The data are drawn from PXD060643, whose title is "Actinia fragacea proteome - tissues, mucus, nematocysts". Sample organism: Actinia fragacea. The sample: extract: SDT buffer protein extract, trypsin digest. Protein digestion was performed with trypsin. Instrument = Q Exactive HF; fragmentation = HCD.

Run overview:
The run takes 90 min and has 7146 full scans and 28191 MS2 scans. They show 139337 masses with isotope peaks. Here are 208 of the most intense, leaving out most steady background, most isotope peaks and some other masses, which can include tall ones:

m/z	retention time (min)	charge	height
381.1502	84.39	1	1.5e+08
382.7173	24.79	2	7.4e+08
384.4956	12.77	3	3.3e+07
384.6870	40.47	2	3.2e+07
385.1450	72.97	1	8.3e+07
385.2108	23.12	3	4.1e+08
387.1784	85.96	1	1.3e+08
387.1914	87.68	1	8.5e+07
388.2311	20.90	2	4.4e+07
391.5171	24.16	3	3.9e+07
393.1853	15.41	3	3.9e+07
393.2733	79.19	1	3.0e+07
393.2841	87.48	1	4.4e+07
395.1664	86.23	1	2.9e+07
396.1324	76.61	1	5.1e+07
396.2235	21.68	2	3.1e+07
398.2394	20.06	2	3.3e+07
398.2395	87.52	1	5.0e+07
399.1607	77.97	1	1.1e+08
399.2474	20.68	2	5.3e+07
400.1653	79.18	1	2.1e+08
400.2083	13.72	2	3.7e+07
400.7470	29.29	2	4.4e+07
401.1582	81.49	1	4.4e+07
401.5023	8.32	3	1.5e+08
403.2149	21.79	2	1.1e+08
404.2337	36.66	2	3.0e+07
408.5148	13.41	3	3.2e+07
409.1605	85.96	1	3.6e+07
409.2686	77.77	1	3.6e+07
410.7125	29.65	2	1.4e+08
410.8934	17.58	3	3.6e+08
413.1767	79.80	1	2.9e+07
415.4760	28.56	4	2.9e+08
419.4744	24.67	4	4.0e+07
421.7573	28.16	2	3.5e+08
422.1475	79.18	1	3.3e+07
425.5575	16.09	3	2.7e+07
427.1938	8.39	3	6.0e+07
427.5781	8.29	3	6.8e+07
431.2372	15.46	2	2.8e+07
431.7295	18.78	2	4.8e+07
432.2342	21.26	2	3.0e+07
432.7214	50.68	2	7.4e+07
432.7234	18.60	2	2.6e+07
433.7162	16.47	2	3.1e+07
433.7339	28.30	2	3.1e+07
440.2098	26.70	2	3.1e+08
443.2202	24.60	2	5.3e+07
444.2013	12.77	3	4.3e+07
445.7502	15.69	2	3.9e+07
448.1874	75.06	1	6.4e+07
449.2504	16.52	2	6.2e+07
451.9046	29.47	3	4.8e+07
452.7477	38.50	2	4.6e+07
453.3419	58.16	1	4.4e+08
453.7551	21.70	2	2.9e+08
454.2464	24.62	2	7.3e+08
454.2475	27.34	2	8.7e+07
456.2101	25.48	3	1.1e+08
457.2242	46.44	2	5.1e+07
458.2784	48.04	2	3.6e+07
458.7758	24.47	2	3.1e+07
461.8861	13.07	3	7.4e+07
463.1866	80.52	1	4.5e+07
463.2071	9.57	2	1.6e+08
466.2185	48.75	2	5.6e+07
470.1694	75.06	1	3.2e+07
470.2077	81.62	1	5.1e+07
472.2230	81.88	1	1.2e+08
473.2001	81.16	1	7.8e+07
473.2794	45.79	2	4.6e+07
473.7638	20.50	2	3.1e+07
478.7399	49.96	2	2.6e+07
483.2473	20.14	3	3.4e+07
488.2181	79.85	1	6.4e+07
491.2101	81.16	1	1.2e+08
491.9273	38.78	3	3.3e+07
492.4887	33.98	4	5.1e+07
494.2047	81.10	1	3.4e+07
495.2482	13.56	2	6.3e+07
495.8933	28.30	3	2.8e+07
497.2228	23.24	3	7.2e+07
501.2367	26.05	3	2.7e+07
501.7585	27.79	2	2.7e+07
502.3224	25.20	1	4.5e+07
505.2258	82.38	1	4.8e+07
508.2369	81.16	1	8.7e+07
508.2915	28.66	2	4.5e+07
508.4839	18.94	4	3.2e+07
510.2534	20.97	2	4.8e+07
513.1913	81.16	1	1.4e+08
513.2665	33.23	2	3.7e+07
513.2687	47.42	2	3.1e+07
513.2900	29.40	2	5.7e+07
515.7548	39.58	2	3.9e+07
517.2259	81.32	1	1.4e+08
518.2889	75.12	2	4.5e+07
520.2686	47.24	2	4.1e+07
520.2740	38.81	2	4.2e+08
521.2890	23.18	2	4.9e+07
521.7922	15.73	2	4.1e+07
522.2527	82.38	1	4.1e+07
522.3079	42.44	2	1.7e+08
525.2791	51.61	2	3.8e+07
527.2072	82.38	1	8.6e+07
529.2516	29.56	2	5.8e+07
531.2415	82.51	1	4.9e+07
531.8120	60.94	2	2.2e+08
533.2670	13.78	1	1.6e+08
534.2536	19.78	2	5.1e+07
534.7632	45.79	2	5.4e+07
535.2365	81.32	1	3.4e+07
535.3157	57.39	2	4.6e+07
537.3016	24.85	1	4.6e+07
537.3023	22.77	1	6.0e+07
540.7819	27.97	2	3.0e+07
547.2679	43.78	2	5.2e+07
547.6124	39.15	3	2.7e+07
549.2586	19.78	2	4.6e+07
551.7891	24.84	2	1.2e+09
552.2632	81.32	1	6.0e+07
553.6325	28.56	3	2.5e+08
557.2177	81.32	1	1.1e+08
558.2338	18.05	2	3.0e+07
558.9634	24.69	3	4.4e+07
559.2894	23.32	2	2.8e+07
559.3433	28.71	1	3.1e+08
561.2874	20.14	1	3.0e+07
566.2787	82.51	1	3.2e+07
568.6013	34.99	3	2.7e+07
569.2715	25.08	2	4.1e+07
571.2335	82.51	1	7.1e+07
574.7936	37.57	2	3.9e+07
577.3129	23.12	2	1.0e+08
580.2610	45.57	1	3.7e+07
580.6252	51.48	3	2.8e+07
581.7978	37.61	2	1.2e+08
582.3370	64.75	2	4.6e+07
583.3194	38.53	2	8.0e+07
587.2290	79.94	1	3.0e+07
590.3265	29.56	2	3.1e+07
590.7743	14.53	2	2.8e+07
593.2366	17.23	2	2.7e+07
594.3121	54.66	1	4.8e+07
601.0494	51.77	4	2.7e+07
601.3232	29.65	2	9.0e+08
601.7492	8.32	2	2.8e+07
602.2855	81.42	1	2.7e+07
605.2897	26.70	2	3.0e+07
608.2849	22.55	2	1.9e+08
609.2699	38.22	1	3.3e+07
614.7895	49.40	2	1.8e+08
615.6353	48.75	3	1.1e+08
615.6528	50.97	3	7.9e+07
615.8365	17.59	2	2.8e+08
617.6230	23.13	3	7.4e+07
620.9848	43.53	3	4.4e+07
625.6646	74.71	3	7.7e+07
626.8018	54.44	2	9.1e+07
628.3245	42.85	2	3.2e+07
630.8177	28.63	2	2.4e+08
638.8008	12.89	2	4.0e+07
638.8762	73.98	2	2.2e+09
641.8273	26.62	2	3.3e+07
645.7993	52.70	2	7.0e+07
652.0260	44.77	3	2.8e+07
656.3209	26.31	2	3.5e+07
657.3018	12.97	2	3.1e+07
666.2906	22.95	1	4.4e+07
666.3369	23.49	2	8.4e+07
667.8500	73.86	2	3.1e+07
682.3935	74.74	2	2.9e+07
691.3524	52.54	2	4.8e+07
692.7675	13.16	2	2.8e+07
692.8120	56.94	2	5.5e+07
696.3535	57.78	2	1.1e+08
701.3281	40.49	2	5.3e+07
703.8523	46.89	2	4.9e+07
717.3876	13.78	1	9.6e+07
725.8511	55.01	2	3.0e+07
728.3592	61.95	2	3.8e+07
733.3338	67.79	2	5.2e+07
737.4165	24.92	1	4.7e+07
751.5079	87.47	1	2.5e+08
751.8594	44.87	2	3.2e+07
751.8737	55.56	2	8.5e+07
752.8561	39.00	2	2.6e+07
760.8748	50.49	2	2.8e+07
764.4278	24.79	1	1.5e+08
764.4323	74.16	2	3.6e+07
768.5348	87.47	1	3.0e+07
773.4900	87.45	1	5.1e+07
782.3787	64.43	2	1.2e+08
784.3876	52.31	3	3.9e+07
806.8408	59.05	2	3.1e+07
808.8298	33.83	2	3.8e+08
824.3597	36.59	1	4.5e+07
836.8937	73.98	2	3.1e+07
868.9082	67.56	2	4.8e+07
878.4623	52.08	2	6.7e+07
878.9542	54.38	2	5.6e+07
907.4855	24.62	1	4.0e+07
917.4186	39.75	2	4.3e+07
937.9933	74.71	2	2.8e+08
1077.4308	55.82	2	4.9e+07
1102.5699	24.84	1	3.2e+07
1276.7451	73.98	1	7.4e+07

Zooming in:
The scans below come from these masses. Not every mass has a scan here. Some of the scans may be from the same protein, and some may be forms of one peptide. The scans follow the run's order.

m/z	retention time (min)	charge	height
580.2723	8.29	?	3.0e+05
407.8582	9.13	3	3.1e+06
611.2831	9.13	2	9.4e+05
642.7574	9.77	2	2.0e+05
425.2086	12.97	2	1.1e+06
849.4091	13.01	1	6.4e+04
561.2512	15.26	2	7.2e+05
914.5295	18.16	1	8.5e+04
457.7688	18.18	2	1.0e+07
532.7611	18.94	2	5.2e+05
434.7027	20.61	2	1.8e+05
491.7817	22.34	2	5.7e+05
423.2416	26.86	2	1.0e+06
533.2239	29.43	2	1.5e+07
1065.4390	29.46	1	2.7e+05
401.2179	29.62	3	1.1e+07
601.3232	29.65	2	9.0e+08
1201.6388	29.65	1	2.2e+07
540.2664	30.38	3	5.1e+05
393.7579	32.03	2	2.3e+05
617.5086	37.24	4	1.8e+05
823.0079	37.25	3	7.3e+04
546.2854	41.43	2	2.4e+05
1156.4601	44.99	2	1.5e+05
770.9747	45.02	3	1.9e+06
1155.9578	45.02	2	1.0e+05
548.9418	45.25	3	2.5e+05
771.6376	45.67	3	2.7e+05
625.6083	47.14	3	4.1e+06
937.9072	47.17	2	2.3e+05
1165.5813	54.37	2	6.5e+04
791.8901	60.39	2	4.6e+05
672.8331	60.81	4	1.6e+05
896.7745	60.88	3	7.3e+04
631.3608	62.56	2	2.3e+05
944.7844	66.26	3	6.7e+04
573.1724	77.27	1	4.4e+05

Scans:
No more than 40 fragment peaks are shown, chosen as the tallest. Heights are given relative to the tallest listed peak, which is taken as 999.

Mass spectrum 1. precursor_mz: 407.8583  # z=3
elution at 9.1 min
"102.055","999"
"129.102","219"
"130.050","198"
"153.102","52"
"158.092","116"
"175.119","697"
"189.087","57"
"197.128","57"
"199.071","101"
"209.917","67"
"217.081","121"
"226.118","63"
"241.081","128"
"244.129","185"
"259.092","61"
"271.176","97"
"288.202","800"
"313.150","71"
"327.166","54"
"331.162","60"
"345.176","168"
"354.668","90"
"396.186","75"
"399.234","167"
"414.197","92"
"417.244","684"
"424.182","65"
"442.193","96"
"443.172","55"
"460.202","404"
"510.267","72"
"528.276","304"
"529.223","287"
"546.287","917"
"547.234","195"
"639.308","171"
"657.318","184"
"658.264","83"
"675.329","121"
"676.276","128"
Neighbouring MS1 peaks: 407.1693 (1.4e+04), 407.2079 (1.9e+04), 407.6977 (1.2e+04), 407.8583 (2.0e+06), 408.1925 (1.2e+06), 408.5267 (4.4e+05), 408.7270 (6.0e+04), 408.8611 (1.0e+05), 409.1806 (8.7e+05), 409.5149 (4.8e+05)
Peak identities: 175.12 is y1, 288.20 is y2, 417.24 is y3, 546.29 is y4, 675.33 is y5, 244.13 is b2, 345.18 is b3, 460.20 is b4, 547.23 is b5, 676.28 is b6, 158.09 is y1-NH3, 271.18 is y2-NH3, 399.23 is y3-H2O, 528.28 is y4-H2O, 657.32 is y5-H2O, 226.12 is b2-H2O, 327.17 is b3-H2O, 442.19 is b4-H2O, 443.17 is b4-NH3, 529.22 is b5-H2O, 658.26 is b6-H2O, 189.09 is internal DT-CO, 199.07 is internal DT-H2O, 217.08 is internal DT, 241.08 is internal EE-H2O, 259.09 is internal EE, 102.06 is E immonium
Best candidate: KDTDSEEEIR (0.99)

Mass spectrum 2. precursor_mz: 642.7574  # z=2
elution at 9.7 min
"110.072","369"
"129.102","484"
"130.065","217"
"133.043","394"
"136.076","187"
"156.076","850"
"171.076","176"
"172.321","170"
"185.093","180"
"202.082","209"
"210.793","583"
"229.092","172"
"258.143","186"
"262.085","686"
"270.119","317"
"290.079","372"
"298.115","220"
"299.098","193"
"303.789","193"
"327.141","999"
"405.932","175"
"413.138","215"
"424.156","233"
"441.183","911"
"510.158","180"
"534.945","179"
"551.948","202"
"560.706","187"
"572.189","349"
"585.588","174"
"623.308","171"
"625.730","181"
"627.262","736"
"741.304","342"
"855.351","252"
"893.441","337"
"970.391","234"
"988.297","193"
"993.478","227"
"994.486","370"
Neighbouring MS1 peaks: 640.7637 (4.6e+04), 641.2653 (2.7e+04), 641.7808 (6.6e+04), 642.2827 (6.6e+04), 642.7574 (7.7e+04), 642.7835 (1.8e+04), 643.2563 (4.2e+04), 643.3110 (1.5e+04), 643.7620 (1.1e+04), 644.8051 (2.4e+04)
Peak identities: no ion series assigned
Best candidate: no peptide assigned

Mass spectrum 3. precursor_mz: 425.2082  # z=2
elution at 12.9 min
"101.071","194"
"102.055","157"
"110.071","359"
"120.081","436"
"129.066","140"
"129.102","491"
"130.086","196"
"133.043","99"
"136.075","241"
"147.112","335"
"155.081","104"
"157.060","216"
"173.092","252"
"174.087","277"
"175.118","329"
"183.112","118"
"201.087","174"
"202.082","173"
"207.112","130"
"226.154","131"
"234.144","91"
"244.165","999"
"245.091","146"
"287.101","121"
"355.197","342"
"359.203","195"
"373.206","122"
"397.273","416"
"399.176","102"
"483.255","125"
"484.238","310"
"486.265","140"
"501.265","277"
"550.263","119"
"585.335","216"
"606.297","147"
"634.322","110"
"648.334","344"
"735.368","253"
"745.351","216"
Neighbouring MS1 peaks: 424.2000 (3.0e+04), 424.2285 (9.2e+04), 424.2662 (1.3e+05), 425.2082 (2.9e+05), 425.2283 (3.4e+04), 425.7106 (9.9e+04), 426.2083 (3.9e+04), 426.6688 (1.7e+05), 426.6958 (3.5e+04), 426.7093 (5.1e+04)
Peak identities: 147.11 is y1, 244.17 is y2, 373.21 is y3, 501.27 is y4, 648.33 is y5, 735.37 is y6, 202.08 is b2, 129.10 is y1-H2O, 130.09 is y1-NH3, 226.15 is y2-H2O, 355.20 is y3-H2O, 483.26 is y4-H2O, 484.24 is y4-NH3, 174.09 is a2, 101.07 is Q immonium, 102.06 is E immonium, 120.08 is F immonium
Best candidate: NSFQEPK (0.99)

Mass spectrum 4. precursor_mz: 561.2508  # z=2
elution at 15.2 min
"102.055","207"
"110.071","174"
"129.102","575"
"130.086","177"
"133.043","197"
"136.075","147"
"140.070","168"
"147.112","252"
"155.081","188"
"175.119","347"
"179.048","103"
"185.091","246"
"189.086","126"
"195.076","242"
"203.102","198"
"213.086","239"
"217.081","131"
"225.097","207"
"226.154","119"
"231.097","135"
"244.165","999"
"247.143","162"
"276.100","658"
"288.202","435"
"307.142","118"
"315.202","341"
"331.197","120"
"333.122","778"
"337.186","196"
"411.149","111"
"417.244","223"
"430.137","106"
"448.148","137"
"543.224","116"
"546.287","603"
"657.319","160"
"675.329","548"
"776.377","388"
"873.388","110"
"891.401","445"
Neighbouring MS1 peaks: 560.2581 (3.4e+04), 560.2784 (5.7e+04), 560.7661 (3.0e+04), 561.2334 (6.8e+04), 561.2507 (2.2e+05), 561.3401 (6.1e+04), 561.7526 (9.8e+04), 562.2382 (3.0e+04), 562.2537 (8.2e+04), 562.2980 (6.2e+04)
Peak identities: 175.12 is y1, 288.20 is y2, 417.24 is y3, 546.29 is y4, 675.33 is y5, 776.38 is y6, 891.40 is y7, 231.10 is b2, 657.32 is y5-H2O, 873.39 is y7-H2O, 213.09 is b2-H2O, 102.06 is a1, 203.10 is a2
Best candidate: ETDTEEEIR (0.99)

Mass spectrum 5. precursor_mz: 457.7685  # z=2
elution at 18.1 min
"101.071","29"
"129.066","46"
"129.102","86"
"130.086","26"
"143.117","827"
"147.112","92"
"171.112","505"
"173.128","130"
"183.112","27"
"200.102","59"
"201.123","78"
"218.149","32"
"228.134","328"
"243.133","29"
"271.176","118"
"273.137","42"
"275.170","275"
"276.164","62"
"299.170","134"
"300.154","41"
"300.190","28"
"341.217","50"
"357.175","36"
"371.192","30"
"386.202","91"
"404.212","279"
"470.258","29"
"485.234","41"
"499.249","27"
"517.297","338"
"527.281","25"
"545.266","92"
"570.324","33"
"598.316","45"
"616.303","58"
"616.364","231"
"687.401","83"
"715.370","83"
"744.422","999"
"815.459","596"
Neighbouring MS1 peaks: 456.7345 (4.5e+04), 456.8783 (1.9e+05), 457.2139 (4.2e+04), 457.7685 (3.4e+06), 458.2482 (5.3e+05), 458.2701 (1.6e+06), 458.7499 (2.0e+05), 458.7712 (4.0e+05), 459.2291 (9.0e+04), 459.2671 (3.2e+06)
Peak identities: 147.11 is y1, 218.15 is y2, 275.17 is y3, 404.21 is y4, 517.30 is y5, 616.36 is y6, 687.40 is y7, 744.42 is y8, 815.46 is y9, 171.11 is b2, 228.13 is b3, 299.17 is b4, 129.10 is y1-H2O, 130.09 is y1-NH3, 201.12 is y2-NH3, 386.20 is y4-H2O, 143.12 is a2, 271.18 is a4, 101.07 is internal AG-CO, 129.07 is internal AG, 200.10 is internal AGA, 243.13 is internal IE, 300.15 is internal IEG, 341.22 is internal GAVI, 371.19 is internal IEGA
Best candidate: VAGAVIEGAK (0.99)

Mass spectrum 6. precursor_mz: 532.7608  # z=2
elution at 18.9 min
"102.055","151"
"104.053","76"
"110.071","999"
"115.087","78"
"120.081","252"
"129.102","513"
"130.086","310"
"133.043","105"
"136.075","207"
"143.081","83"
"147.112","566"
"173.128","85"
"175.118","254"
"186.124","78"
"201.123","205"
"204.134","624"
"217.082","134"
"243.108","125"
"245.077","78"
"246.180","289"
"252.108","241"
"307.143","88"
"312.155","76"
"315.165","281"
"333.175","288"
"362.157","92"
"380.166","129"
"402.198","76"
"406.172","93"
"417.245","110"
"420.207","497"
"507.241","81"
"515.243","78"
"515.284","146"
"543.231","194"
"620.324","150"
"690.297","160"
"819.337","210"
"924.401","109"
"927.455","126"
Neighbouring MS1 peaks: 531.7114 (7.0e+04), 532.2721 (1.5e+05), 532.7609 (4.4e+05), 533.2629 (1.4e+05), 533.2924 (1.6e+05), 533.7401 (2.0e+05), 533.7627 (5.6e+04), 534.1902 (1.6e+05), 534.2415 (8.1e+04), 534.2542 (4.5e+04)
Peak identities: 147.11 is y1, 246.18 is y2, 927.46 is y7, 252.11 is b2, 380.17 is b3, 543.23 is b4, 690.30 is b5, 819.34 is b6, 129.10 is y1-H2O, 130.09 is y1-NH3, 362.16 is b3-H2O, 243.11 is internal NQ, 406.17 is internal NQY, 102.06 is E immonium, 110.07 is H immonium, 120.08 is F immonium, 136.08 is Y immonium
Best candidate: HNQYFEVK (0.99)

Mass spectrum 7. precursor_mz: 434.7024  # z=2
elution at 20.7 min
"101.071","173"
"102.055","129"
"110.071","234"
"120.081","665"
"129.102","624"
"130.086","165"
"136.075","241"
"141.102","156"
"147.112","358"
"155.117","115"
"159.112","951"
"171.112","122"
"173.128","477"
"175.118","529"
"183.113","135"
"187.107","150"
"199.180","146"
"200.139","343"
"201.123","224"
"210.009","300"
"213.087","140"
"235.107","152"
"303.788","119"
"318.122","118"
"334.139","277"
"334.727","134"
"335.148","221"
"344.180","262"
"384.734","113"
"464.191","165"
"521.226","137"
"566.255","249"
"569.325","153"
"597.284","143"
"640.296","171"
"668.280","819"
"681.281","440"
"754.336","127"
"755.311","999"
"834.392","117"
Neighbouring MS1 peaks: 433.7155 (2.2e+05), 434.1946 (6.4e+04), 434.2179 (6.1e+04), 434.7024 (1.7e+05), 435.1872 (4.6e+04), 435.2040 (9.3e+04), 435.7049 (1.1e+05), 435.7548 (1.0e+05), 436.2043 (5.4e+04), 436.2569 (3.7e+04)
Peak identities: 175.12 is y1, 464.19 is y3, 668.28 is y5, 755.31 is y6, 201.12 is b2, 183.11 is b2-H2O, 173.13 is a2, 102.06 is E immonium, 120.08 is F immonium
Best candidate: ISGFC[Carbamidomethyl]ER (0.50) or anything else (0.50)

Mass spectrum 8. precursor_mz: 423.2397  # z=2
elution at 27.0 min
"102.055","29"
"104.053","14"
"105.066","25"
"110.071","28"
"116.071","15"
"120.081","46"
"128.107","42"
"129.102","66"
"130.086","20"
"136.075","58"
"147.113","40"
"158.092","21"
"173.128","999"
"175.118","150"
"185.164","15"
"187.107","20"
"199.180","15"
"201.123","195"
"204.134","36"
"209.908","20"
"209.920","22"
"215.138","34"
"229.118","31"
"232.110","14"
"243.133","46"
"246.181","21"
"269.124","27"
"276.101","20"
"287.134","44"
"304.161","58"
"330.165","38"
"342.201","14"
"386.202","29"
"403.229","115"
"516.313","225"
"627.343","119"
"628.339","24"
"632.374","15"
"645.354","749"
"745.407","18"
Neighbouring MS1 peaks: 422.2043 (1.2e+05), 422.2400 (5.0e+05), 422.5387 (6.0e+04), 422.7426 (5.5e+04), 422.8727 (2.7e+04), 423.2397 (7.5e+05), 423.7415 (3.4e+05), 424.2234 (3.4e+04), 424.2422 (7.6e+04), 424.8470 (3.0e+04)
Peak identities: 175.12 is y1, 304.16 is y2, 403.23 is y3, 516.31 is y4, 645.35 is y5, 201.12 is b2, 330.17 is b3, 158.09 is y1-NH3, 287.13 is y2-NH3, 386.20 is y3-NH3, 627.34 is y5-H2O, 173.13 is a2, 215.14 is internal IE-CO, 229.12 is internal VE, 243.13 is internal IE, 342.20 is internal ELV, 102.06 is E immonium
Best candidate: SIELVER (0.85) or anything else (0.15)

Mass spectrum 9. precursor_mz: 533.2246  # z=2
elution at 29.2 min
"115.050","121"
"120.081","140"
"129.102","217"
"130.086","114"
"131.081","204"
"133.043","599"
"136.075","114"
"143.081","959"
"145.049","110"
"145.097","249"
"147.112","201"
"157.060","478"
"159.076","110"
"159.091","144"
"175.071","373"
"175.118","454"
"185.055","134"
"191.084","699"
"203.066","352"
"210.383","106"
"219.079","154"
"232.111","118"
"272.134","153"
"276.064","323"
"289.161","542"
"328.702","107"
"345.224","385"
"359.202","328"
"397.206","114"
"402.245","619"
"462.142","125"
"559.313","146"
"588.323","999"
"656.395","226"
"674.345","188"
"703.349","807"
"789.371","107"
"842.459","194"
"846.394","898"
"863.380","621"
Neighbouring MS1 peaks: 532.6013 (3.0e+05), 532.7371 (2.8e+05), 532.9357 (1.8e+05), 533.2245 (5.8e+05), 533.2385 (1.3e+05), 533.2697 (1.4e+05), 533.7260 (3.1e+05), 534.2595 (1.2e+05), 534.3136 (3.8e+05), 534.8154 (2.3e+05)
Peak identities: 175.12 is y1, 289.16 is y2, 402.25 is y3, 588.32 is y4, 703.35 is y5, 863.38 is y6, 203.07 is b2, 272.13 is y2-NH3, 185.06 is b2-H2O, 175.07 is a2, 462.14 is internal C[Carbamidomethyl]DW, 133.04 is C(cam) immonium, 159.09 is W immonium
Best candidate: SDC[Carbamidomethyl]DWINR (0.99)

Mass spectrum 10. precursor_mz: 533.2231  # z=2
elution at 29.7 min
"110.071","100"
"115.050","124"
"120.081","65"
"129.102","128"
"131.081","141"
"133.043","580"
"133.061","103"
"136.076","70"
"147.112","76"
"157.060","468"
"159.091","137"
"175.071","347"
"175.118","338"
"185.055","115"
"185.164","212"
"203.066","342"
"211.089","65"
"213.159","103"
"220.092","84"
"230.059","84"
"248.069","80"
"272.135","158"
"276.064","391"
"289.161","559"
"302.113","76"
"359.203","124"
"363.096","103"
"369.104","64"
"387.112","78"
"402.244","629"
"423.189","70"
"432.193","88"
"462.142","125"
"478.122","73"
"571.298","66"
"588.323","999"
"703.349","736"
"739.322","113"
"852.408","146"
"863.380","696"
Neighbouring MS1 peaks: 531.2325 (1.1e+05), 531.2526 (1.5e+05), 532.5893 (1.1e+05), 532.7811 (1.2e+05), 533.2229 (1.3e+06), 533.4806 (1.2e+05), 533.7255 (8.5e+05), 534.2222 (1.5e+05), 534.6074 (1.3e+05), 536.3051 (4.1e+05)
Same precursor as scan 9. Recurring here: scan 9's b2, y1, y2, y3, y4, y5 and y6.
Peak identities: 175.12 is y1, 289.16 is y2, 402.24 is y3, 588.32 is y4, 703.35 is y5, 863.38 is y6, 432.19 is y6++, 203.07 is b2, 363.10 is b3, 478.12 is b4, 272.14 is y2-NH3, 571.30 is y4-NH3, 423.19 is y6-H2O++, 185.06 is b2-H2O, 175.07 is a2, 248.07 is internal DC[Carbamidomethyl]-CO, 276.06 is internal DC[Carbamidomethyl], 302.11 is internal DW, 462.14 is internal C[Carbamidomethyl]DW, 133.04 is C(cam) immonium, 159.09 is W immonium
Best candidate: SDC[Carbamidomethyl]DWINR (0.99)

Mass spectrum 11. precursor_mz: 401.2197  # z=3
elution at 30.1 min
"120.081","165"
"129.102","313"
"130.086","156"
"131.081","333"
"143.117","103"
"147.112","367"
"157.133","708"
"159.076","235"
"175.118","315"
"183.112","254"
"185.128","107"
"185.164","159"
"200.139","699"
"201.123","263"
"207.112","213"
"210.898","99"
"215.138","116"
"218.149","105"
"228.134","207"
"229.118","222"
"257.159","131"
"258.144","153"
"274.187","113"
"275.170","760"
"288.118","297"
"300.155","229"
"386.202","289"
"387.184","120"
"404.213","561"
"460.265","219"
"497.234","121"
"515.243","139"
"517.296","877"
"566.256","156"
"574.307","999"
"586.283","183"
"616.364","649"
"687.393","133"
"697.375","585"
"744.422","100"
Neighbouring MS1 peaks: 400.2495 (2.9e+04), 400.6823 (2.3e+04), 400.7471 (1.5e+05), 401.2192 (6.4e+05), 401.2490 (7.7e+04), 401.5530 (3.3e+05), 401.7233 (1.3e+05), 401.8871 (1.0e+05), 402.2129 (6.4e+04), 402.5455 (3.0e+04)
Relative to scan 5, the neutral mass is about 287.11 Da heavier. The peaks in common include that scan's y1, y2, y3, y4, y5, y6 and y8. Shifted by that mass: that scan's b3 to 515.24 (b6 here), b4 to 586.28 (b7 here).
Peak identities: 147.11 is y1, 218.15 is y2, 275.17 is y3, 404.21 is y4, 517.30 is y5, 616.36 is y6, 744.42 is y8, 159.08 is b2, 288.12 is b3, 387.18 is b4, 515.24 is b6, 586.28 is b7, 129.10 is y1-H2O, 130.09 is y1-NH3, 200.14 is y2-H2O, 201.12 is y2-NH3, 257.16 is y3-H2O, 258.14 is y3-NH3, 386.20 is y4-H2O, 497.23 is b6-H2O, 131.08 is a2, 228.13 is internal VAG, 229.12 is internal EV, 300.16 is internal AEV
Best candidate: SAEVAGAVIEGAK (0.99)

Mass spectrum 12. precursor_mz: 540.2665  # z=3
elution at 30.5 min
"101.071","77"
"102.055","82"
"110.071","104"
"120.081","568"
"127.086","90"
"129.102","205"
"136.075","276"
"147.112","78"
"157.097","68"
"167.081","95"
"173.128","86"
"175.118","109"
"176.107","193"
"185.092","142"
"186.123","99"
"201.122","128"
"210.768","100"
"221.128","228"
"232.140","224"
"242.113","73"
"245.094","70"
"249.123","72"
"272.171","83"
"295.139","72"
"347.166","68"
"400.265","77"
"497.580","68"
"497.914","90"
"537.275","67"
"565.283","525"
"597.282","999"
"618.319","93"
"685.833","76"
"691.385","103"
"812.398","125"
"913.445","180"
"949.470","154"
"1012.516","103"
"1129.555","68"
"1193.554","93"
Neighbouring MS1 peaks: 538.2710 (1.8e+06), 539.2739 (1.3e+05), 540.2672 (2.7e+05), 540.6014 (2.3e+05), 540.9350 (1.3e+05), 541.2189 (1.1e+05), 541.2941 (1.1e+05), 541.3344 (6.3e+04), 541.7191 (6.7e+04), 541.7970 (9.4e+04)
Peak identities: 175.12 is y1, 232.14 is y2, 347.17 is y3, 618.32 is y6, 812.40 is y8, 913.45 is y9, 1012.52 is y10, 685.83 is y14++, 249.12 is b2, 221.13 is a2, 110.07 is H immonium, 120.08 is F immonium
Best candidate: FTGDSVVTGHGTIN[Deamidated]GR (0.99)

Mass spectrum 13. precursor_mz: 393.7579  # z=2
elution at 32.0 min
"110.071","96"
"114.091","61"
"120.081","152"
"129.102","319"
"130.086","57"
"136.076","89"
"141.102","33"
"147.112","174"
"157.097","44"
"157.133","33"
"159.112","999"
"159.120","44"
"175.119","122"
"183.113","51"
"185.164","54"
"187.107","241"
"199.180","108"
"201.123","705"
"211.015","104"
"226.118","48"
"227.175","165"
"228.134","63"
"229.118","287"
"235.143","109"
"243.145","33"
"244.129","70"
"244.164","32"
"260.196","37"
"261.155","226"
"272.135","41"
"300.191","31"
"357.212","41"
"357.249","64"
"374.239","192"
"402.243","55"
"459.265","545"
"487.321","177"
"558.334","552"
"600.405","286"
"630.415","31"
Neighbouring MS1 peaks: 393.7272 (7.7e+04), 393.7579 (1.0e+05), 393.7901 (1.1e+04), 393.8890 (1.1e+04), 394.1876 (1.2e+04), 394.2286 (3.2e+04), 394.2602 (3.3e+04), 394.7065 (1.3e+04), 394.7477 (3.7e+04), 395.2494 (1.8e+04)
Peak identities: 147.11 is y1, 261.16 is y2, 374.24 is y3, 487.32 is y4, 244.16 is y4++, 600.41 is y5, 187.11 is b2, 300.19 is b3, 129.10 is y1-H2O, 130.09 is y1-NH3, 243.15 is y2-H2O, 244.13 is y2-NH3, 357.21 is y3-NH3, 159.11 is a2
Best candidate: SVLLLNK (0.85) or anything else (0.15)

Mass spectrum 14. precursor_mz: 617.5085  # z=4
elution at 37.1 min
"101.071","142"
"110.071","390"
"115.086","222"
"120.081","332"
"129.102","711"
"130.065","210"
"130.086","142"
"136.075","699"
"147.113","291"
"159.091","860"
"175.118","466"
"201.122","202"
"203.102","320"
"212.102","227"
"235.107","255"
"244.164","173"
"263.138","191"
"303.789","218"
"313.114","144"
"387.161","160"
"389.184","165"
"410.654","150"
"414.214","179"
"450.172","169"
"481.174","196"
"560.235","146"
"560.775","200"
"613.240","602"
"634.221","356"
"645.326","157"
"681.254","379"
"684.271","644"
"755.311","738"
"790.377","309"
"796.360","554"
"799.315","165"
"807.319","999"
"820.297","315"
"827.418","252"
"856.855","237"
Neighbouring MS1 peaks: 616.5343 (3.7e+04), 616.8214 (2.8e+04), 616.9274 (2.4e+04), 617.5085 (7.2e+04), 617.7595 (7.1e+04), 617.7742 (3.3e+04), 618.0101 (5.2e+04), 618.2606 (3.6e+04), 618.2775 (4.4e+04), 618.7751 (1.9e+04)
Peak identities: 175.12 is y1, 450.17 is y3, 613.24 is y4, 684.27 is y5, 755.31 is y6, 387.16 is b3, 634.22 is b5, 820.30 is b6, 410.65 is b6++, 807.32 is b13++, 856.86 is b14++, 235.11 is internal AY, 481.17 is internal HNND, 110.07 is H immonium, 136.08 is Y immonium, 159.09 is W immonium
Best candidate: RDDC[Carbamidomethyl]SWIAEHNNDVAAYC[Carbamidomethyl]DR (0.90)

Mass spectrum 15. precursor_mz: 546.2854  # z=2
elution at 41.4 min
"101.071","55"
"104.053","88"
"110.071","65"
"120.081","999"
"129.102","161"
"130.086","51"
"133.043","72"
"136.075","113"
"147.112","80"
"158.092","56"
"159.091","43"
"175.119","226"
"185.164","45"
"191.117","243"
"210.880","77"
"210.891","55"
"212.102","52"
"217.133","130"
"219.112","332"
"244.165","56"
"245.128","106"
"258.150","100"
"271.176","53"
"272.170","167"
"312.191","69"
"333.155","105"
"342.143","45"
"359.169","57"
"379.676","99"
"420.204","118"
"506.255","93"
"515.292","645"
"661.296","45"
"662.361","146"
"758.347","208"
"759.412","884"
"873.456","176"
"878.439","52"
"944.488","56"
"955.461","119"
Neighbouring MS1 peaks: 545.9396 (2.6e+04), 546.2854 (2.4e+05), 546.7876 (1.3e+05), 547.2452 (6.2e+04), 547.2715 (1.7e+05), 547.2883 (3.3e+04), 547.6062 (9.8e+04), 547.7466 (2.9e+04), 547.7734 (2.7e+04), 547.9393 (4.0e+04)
Peak identities: 175.12 is y1, 515.29 is y5, 258.15 is y5++, 662.36 is y6, 759.41 is y7, 873.46 is y8, 944.49 is y9, 219.11 is b2, 333.16 is b3, 158.09 is y1-NH3, 191.12 is a2, 212.10 is internal NP, 217.13 is internal PF-CO, 245.13 is internal PF, 359.17 is internal NPF, 120.08 is F immonium
Best candidate: FANPFPAATR (0.99)

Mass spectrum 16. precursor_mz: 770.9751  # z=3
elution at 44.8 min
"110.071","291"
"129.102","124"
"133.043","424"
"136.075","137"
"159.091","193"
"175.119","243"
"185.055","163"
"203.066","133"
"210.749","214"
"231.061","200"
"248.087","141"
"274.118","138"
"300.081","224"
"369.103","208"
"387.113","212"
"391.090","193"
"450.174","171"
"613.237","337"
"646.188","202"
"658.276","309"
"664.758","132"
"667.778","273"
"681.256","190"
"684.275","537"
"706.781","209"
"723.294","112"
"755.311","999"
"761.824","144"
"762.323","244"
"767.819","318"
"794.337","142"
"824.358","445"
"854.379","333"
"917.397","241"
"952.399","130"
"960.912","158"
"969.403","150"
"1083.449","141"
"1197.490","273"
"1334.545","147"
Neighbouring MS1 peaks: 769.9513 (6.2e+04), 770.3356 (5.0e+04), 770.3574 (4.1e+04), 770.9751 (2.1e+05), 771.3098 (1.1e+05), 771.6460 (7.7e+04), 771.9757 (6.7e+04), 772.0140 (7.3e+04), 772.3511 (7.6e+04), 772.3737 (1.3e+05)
Against scan 14, this peptide measures about 156.10 Da lighter. The peaks in common include scan 14's y1, y3, y4, y5 and y6. Shifted by that mass: that scan's b3 to 231.06 (b2 here).
Peak identities: 175.12 is y1, 450.17 is y3, 613.24 is y4, 684.28 is y5, 755.31 is y6, 854.38 is y7, 969.40 is y8, 1083.45 is y9, 1197.49 is y10, 1334.55 is y11, 667.78 is y11++, 767.82 is y13++, 824.36 is y14++, 917.40 is y15++, 960.91 is y16++, 231.06 is b2, 391.09 is b3, 723.29 is y12-H2O++, 646.19 is b5-H2O, 203.07 is a2, 274.12 is internal SW, 110.07 is H immonium, 133.04 is C(cam) immonium, 136.08 is Y immonium, 159.09 is W immonium
Best candidate: DDC[Carbamidomethyl]SWIAEHNNDVAAYC[Carbamidomethyl]DR (0.99)

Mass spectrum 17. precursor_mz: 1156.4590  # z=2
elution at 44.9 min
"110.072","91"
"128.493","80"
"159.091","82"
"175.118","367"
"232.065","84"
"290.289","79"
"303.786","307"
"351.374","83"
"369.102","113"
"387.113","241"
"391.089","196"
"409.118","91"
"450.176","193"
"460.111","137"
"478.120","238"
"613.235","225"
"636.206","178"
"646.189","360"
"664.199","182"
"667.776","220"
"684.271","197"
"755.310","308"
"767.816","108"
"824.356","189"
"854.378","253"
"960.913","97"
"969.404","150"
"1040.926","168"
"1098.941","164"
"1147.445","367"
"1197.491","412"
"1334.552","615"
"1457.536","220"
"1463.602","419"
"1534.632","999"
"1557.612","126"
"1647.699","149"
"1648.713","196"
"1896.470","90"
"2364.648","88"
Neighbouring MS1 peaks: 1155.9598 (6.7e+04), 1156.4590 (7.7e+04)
Peak identities: 175.12 is y1, 450.18 is y3, 613.24 is y4, 684.27 is y5, 755.31 is y6, 854.38 is y7, 969.40 is y8, 1197.49 is y10, 1334.55 is y11, 667.78 is y11++, 1534.63 is y13, 767.82 is y13++, 1647.70 is y14, 824.36 is y14++, 960.91 is y16++, 1040.93 is y17++, 391.09 is b3, 478.12 is b4, 664.20 is b5, 1457.54 is b12, 460.11 is b4-H2O, 646.19 is b5-H2O, 636.21 is a5, 1147.45 is precursor-NH3++, 110.07 is H immonium, 159.09 is W immonium, 1648.71 is y14 13C
Best candidate: DDC[Carbamidomethyl]SWIAEHNNDVAAYC[Carbamidomethyl]DR picked at isotope +1 (0.90)

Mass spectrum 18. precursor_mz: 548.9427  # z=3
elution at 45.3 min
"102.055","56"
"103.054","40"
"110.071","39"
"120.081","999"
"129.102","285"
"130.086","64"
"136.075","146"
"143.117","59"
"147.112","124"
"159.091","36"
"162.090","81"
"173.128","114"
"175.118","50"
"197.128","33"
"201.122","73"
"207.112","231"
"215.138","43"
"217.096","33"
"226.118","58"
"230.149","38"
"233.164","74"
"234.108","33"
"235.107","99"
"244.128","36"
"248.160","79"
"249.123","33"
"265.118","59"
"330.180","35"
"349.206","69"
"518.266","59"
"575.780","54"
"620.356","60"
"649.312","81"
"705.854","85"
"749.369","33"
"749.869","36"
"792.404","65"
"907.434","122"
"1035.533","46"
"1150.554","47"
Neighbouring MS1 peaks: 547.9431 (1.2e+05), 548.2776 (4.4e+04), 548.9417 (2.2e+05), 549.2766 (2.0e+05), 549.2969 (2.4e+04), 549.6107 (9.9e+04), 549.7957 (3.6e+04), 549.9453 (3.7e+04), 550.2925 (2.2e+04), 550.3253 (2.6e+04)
Peak identities: 147.11 is y1, 248.16 is y2, 349.21 is y3, 620.36 is y6, 792.40 is y8, 907.43 is y9, 1035.53 is y10, 518.27 is y10++, 1150.55 is y11, 575.78 is y11++, 649.31 is y12++, 705.85 is y13++, 749.37 is y14++, 235.11 is b2, 129.10 is y1-H2O, 130.09 is y1-NH3, 230.15 is y2-H2O, 217.10 is b2-H2O, 330.18 is b3-H2O, 207.11 is a2, 173.13 is internal SL-CO, 197.13 is internal TI-H2O, 201.12 is internal SL, 215.14 is internal TI, 244.13 is internal DK, 120.08 is F immonium, 749.87 is y14++ 13C
Best candidate: FSLFDKDGDGTITTK (0.99)

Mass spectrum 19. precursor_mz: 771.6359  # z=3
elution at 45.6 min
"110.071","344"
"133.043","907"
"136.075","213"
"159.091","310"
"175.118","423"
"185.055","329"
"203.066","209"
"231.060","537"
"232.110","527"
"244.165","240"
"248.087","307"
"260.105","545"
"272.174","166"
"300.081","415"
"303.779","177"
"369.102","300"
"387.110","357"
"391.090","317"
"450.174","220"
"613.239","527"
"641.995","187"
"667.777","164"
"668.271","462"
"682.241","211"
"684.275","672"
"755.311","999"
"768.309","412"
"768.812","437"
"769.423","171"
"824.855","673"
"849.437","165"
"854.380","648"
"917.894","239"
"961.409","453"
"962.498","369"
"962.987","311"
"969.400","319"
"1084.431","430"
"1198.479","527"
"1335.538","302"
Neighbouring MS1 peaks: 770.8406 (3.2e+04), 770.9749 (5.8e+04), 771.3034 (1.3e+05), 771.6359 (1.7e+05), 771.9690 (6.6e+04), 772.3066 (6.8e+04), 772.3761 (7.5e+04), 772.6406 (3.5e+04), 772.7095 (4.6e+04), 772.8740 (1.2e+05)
Peak identities: 175.12 is y1, 450.17 is y3, 613.24 is y4, 684.28 is y5, 755.31 is y6, 854.38 is y7, 969.40 is y8, 1084.43 is y9, 1198.48 is y10, 1335.54 is y11, 668.27 is y11++, 768.31 is y13++, 824.86 is y14++, 917.89 is y15++, 961.41 is y16++, 231.06 is b2, 391.09 is b3, 203.07 is a2, 110.07 is H immonium, 133.04 is C(cam) immonium, 136.08 is Y immonium, 159.09 is W immonium, 768.81 is y13++ 13C
Best candidate: DDC[Carbamidomethyl]SWIAEHNDDVAAYC[Carbamidomethyl]DR picked at isotope +1 (0.99)

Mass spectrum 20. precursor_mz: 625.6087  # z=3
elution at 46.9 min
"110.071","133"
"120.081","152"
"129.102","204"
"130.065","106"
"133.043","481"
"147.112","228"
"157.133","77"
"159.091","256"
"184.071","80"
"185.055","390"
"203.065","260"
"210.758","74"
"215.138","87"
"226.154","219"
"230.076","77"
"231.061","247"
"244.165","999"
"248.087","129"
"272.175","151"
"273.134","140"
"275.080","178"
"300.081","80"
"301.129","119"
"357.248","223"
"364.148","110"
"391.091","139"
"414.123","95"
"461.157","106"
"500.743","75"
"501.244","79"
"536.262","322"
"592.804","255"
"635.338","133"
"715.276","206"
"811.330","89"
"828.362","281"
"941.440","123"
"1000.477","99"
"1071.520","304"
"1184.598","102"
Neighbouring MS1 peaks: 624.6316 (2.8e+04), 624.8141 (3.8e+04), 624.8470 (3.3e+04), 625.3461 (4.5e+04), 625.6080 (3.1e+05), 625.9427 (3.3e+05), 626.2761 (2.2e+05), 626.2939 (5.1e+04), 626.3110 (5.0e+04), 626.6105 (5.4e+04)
Peak identities: no ion series assigned
Best candidate: no reliable match

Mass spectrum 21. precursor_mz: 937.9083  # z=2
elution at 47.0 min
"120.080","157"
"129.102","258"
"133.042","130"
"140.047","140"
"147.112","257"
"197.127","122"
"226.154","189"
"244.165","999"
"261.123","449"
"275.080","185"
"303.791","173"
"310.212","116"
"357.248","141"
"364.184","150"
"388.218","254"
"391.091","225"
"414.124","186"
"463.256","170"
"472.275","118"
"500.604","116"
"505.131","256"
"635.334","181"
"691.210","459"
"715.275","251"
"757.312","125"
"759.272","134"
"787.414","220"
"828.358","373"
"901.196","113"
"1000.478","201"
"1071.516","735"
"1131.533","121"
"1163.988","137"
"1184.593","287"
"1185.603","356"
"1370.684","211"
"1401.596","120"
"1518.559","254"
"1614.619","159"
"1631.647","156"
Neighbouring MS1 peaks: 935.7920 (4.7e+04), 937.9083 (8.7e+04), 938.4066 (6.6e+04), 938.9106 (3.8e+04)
Peak identities: no ion series assigned
Best candidate: no peptide assigned

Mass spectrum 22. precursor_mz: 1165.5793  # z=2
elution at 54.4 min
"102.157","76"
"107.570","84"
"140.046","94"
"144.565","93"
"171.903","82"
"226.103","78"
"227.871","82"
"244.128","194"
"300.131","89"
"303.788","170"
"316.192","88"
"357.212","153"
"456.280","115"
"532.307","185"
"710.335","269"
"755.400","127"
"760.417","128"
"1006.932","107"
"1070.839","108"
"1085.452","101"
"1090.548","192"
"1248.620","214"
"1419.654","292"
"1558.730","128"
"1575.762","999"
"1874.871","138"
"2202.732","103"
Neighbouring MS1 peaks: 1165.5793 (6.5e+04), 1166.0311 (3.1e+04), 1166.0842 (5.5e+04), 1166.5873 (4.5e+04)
Peak identities: no ion series assigned
Best candidate: no confident match

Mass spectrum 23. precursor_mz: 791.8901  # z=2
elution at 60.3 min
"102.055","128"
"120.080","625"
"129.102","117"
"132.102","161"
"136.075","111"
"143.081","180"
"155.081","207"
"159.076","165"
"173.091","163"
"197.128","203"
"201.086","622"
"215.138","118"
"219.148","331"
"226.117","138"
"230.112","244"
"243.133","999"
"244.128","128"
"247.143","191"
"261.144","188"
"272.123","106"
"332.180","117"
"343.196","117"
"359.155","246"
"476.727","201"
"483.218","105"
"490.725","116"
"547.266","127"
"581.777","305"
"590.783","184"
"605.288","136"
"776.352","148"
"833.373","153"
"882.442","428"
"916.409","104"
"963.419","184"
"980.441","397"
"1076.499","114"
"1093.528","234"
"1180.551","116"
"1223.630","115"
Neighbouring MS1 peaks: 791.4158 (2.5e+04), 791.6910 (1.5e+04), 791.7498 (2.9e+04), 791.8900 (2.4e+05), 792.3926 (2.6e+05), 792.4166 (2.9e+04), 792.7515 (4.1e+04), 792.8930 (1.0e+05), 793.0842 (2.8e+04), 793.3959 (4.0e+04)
Peak identities: 132.10 is y1, 261.14 is y2, 332.18 is y3, 247.14 is b2, 605.29 is b5, 776.35 is b7, 833.37 is b8, 980.44 is b9, 490.73 is b9++, 1093.53 is b10, 547.27 is b10++, 1180.55 is b11, 590.78 is b11++, 243.13 is y2-H2O, 963.42 is b9-NH3, 1076.50 is b10-NH3, 581.78 is b11-H2O++, 219.15 is a2, 143.08 is internal AA, 159.08 is internal SA, 173.09 is internal AE-CO, 201.09 is internal AE, 230.11 is internal SAA, 244.13 is internal DK, 272.12 is internal AAE, 343.20 is internal ISAA, 359.16 is internal DKD, 102.06 is E immonium, 120.08 is F immonium
Best candidate: VFDKDGNGFISAAEL (0.95)

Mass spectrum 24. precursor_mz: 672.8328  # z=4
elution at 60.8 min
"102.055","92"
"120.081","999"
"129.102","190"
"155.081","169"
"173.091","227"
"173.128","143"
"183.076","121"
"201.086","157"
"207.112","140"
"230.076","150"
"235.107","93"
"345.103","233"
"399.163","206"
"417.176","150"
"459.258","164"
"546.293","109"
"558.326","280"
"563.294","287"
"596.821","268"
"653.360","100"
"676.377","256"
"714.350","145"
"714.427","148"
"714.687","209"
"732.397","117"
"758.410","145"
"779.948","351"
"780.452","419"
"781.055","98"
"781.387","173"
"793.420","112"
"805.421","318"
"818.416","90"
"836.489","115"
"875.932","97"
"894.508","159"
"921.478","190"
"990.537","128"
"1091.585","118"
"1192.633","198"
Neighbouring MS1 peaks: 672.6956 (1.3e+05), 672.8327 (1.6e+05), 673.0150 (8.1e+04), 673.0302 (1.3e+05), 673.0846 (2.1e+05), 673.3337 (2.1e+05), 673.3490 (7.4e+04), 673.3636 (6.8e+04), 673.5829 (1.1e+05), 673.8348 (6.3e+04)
Peak identities: 563.29 is y5, 676.38 is y6, 805.42 is y7, 990.54 is y8, 1091.59 is y9, 546.29 is y9++, 1192.63 is y10, 596.82 is y10++, 653.36 is y11++, 732.40 is y13++, 818.42 is y15++, 875.93 is y16++, 714.35 is y19+++, 781.06 is y21+++, 201.09 is b2, 781.39 is y14-NH3++, 183.08 is b2-H2O, 417.18 is b4-H2O, 102.06 is a1, 173.09 is a2, 207.11 is internal FS-CO, 230.08 is internal GDG, 235.11 is internal FS, 345.10 is internal DGDG, 120.08 is F immonium, 714.69 is y19+++ 13C
Best candidate: EAFSLFDKDGDGTITTK[Carbamidomethyl]ELGTVMR (0.90)

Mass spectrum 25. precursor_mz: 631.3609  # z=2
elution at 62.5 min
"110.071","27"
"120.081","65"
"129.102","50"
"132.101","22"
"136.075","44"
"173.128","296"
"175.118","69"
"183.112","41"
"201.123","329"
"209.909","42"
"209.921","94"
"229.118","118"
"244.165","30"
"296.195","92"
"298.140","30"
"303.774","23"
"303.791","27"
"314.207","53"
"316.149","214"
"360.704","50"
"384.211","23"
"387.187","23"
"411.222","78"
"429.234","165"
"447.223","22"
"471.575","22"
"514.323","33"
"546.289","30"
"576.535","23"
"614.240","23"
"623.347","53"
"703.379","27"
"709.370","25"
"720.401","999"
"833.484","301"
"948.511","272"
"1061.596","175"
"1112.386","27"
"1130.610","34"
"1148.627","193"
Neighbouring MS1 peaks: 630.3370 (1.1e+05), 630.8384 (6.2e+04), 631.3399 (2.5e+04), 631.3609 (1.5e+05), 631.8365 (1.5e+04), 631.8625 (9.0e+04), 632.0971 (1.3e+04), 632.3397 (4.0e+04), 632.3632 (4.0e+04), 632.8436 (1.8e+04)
Peak identities: 175.12 is y1, 623.35 is y5, 720.40 is y6, 360.70 is y6++, 833.48 is y7, 948.51 is y8, 1061.60 is y9, 1148.63 is y10, 201.12 is b2, 314.21 is b3, 429.23 is b4, 703.38 is y6-NH3, 1130.61 is y10-H2O, 183.11 is b2-H2O, 296.20 is b3-H2O, 411.22 is b4-H2O, 173.13 is a2, 229.12 is internal LD, 298.14 is internal SLD-H2O, 316.15 is internal SLD, 447.22 is internal PYSV, 546.29 is internal PYSVV, 136.08 is Y immonium
Best candidate: ISLDLPYSVVR (0.99)

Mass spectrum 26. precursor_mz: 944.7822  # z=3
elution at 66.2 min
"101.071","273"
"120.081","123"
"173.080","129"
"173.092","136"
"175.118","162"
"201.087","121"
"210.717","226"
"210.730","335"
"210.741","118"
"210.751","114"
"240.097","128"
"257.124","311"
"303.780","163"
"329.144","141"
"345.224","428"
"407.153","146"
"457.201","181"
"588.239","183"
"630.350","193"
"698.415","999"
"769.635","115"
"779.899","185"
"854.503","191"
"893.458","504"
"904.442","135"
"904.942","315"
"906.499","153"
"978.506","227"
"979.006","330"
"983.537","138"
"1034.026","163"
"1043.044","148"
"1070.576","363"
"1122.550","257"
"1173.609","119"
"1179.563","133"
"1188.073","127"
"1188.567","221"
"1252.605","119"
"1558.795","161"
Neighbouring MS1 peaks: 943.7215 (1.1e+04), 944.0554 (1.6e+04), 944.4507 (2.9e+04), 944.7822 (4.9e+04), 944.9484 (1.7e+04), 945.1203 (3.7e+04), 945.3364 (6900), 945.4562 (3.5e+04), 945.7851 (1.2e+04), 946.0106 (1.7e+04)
Peak identities: 175.12 is y1, 345.22 is y3, 630.35 is y6, 906.50 is y8, 1558.80 is y14, 779.90 is y14++, 979.01 is y18++, 1043.04 is y19++, 1188.57 is y21++, 1252.61 is y22++, 201.09 is b2, 329.14 is b3, 457.20 is b4, 588.24 is b5, 1034.03 is y19-H2O++, 1179.56 is y21-H2O++, 173.09 is a2, 101.07 is Q immonium
Best candidate: AEQQMC[Carbamidomethyl]QGILDGTLN[Deamidated]HEYLGIDGLR (0.55) or AEQQMC[Carbamidomethyl]Q[Deamidated]GILDGTLNHEYLGIDGLR (0.15) or AEQQMC[Carbamidomethyl]QGILDGTLNHEYLGIDGLR picked at isotope +1 (0.10) or anything else (0.20)

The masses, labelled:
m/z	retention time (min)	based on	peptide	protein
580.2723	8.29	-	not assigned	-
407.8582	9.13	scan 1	KDTDSEEEIR	Calmodulin-like protein 12 (A0A6P8J6M5)
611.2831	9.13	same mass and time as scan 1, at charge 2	KDTDSEEEIR	Calmodulin-like protein 12 (A0A6P8J6M5)
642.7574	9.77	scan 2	not assigned	-
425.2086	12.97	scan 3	NSFQEPK	Aminopeptidase (A0A6P8IPN2)
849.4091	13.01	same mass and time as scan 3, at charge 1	NSFQEPK	Aminopeptidase (A0A6P8IPN2)
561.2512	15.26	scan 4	ETDTEEEIR	Calmodulin-like protein 12 (A0A6P8J6M5)
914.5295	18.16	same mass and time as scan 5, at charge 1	VAGAVIEGAK	DELTA-actitoxin-Afr1b (P0DUW8)
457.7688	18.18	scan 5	VAGAVIEGAK	DELTA-actitoxin-Afr1b (P0DUW8)
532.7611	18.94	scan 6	HNQYFEVK	CD109 antigen (A0A6P8I7L3)
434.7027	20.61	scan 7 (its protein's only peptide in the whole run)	ISGFC[Carbamidomethyl]ER (only a guess)	Uncharacterized protein LOC116290560 (A0A6P8HCW2), if the peptide is right (rests on one peptide)
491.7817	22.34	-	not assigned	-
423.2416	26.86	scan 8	SIELVER	Uncharacterized protein LOC116305581 (A0A6P8J0A0)
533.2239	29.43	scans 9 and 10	SDC[Carbamidomethyl]DWINR	Uncharacterized protein LOC116305581 (A0A6P8J0A0)
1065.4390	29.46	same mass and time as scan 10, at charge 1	SDC[Carbamidomethyl]DWINR	Uncharacterized protein LOC116305581 (A0A6P8J0A0)
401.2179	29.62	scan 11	SAEVAGAVIEGAK	DELTA-actitoxin-Afr1b (P0DUW8)
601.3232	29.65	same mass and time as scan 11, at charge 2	SAEVAGAVIEGAK	DELTA-actitoxin-Afr1b (P0DUW8)
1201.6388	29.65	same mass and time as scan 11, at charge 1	SAEVAGAVIEGAK	DELTA-actitoxin-Afr1b (P0DUW8)
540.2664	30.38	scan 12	FTGDSVVTGHGTIN[Deamidated]GR	Propionyl-CoA carboxylase beta chain, mitochondrial (A0A6P8H929)
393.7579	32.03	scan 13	SVLLLNK	CD109 antigen (A0A6P8I7L3)
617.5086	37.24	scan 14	RDDC[Carbamidomethyl]SWIAEHNNDVAAYC[Carbamidomethyl]DR	Uncharacterized protein LOC116305581 (A0A6P8J0A0)
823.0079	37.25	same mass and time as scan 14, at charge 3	RDDC[Carbamidomethyl]SWIAEHNNDVAAYC[Carbamidomethyl]DR	Uncharacterized protein LOC116305581 (A0A6P8J0A0)
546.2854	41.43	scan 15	FANPFPAATR	Propionyl-CoA carboxylase beta chain, mitochondrial (A0A6P8H929)
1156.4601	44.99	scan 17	DDC[Carbamidomethyl]SWIAEHNNDVAAYC[Carbamidomethyl]DR picked at isotope +1	Uncharacterized protein LOC116305581 (A0A6P8J0A0)
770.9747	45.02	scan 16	DDC[Carbamidomethyl]SWIAEHNNDVAAYC[Carbamidomethyl]DR	Uncharacterized protein LOC116305581 (A0A6P8J0A0)
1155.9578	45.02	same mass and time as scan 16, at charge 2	DDC[Carbamidomethyl]SWIAEHNNDVAAYC[Carbamidomethyl]DR	Uncharacterized protein LOC116305581 (A0A6P8J0A0)
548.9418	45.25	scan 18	FSLFDKDGDGTITTK	Calmodulin-like protein 12 (A0A6P8J6M5)
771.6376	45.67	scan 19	DDC[Carbamidomethyl]SWIAEHNDDVAAYC[Carbamidomethyl]DR picked at isotope +1	Uncharacterized protein LOC116305581 (A0A6P8J0A0)
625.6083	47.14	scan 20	not assigned	-
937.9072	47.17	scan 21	not assigned	-
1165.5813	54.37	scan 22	not assigned	-
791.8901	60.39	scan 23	VFDKDGNGFISAAEL	Calmodulin-like protein 12 (A0A6P8J6M5)
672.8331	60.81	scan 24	EAFSLFDKDGDGTITTK[Carbamidomethyl]ELGTVMR	Calmodulin-like protein 12 (A0A6P8J6M5)
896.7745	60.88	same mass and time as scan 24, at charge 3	EAFSLFDKDGDGTITTK[Carbamidomethyl]ELGTVMR	Calmodulin-like protein 12 (A0A6P8J6M5)
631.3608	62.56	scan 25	ISLDLPYSVVR	CD109 antigen (A0A6P8I7L3)
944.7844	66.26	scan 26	AEQQMC[Carbamidomethyl]QGILDGTLN[Deamidated]HEYLGIDGLR (uncertain)	Aspartate aminotransferase (A0A6P8HQA5), if the peptide is right
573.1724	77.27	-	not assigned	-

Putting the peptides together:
- Scans 1, 4, 18, 23 and 24: 5 peptides of Calmodulin-like protein 12 (LOC116309061, A0A6P8J6M5, Actinia tenebrosa). These scans cover residues 15-38, 79-87, 92-106 and 376-385 of its 447 residues.
- Scans 5 and 11: 2 peptides of DELTA-actitoxin-Afr1b (P0DUW8, Actinia fragacea). These scans cover residues 1-13 of its 20 residues.
- Scans 6, 13 and 25: 3 peptides of CD109 antigen (LOC116299474, A0A6P8I7L3, Actinia tenebrosa). These scans cover residues 211-218, 587-593 and 772-782 of its 1492 residues.
- Scans 8, 9, 10, 14, 16, 17 and 19: 5 peptides of Uncharacterized protein LOC116305581 (LOC116305581, A0A6P8J0A0, Actinia tenebrosa). These scans cover residues 27-33, 90-109, 140-147 and 191-209 of its 276 residues.
- Scans 12 and 15: 2 peptides of Propionyl-CoA carboxylase beta chain, mitochondrial (LOC116286817, A0A6P8H929, Actinia tenebrosa). These scans cover residues 110-125 and 437-446 of its 486 residues.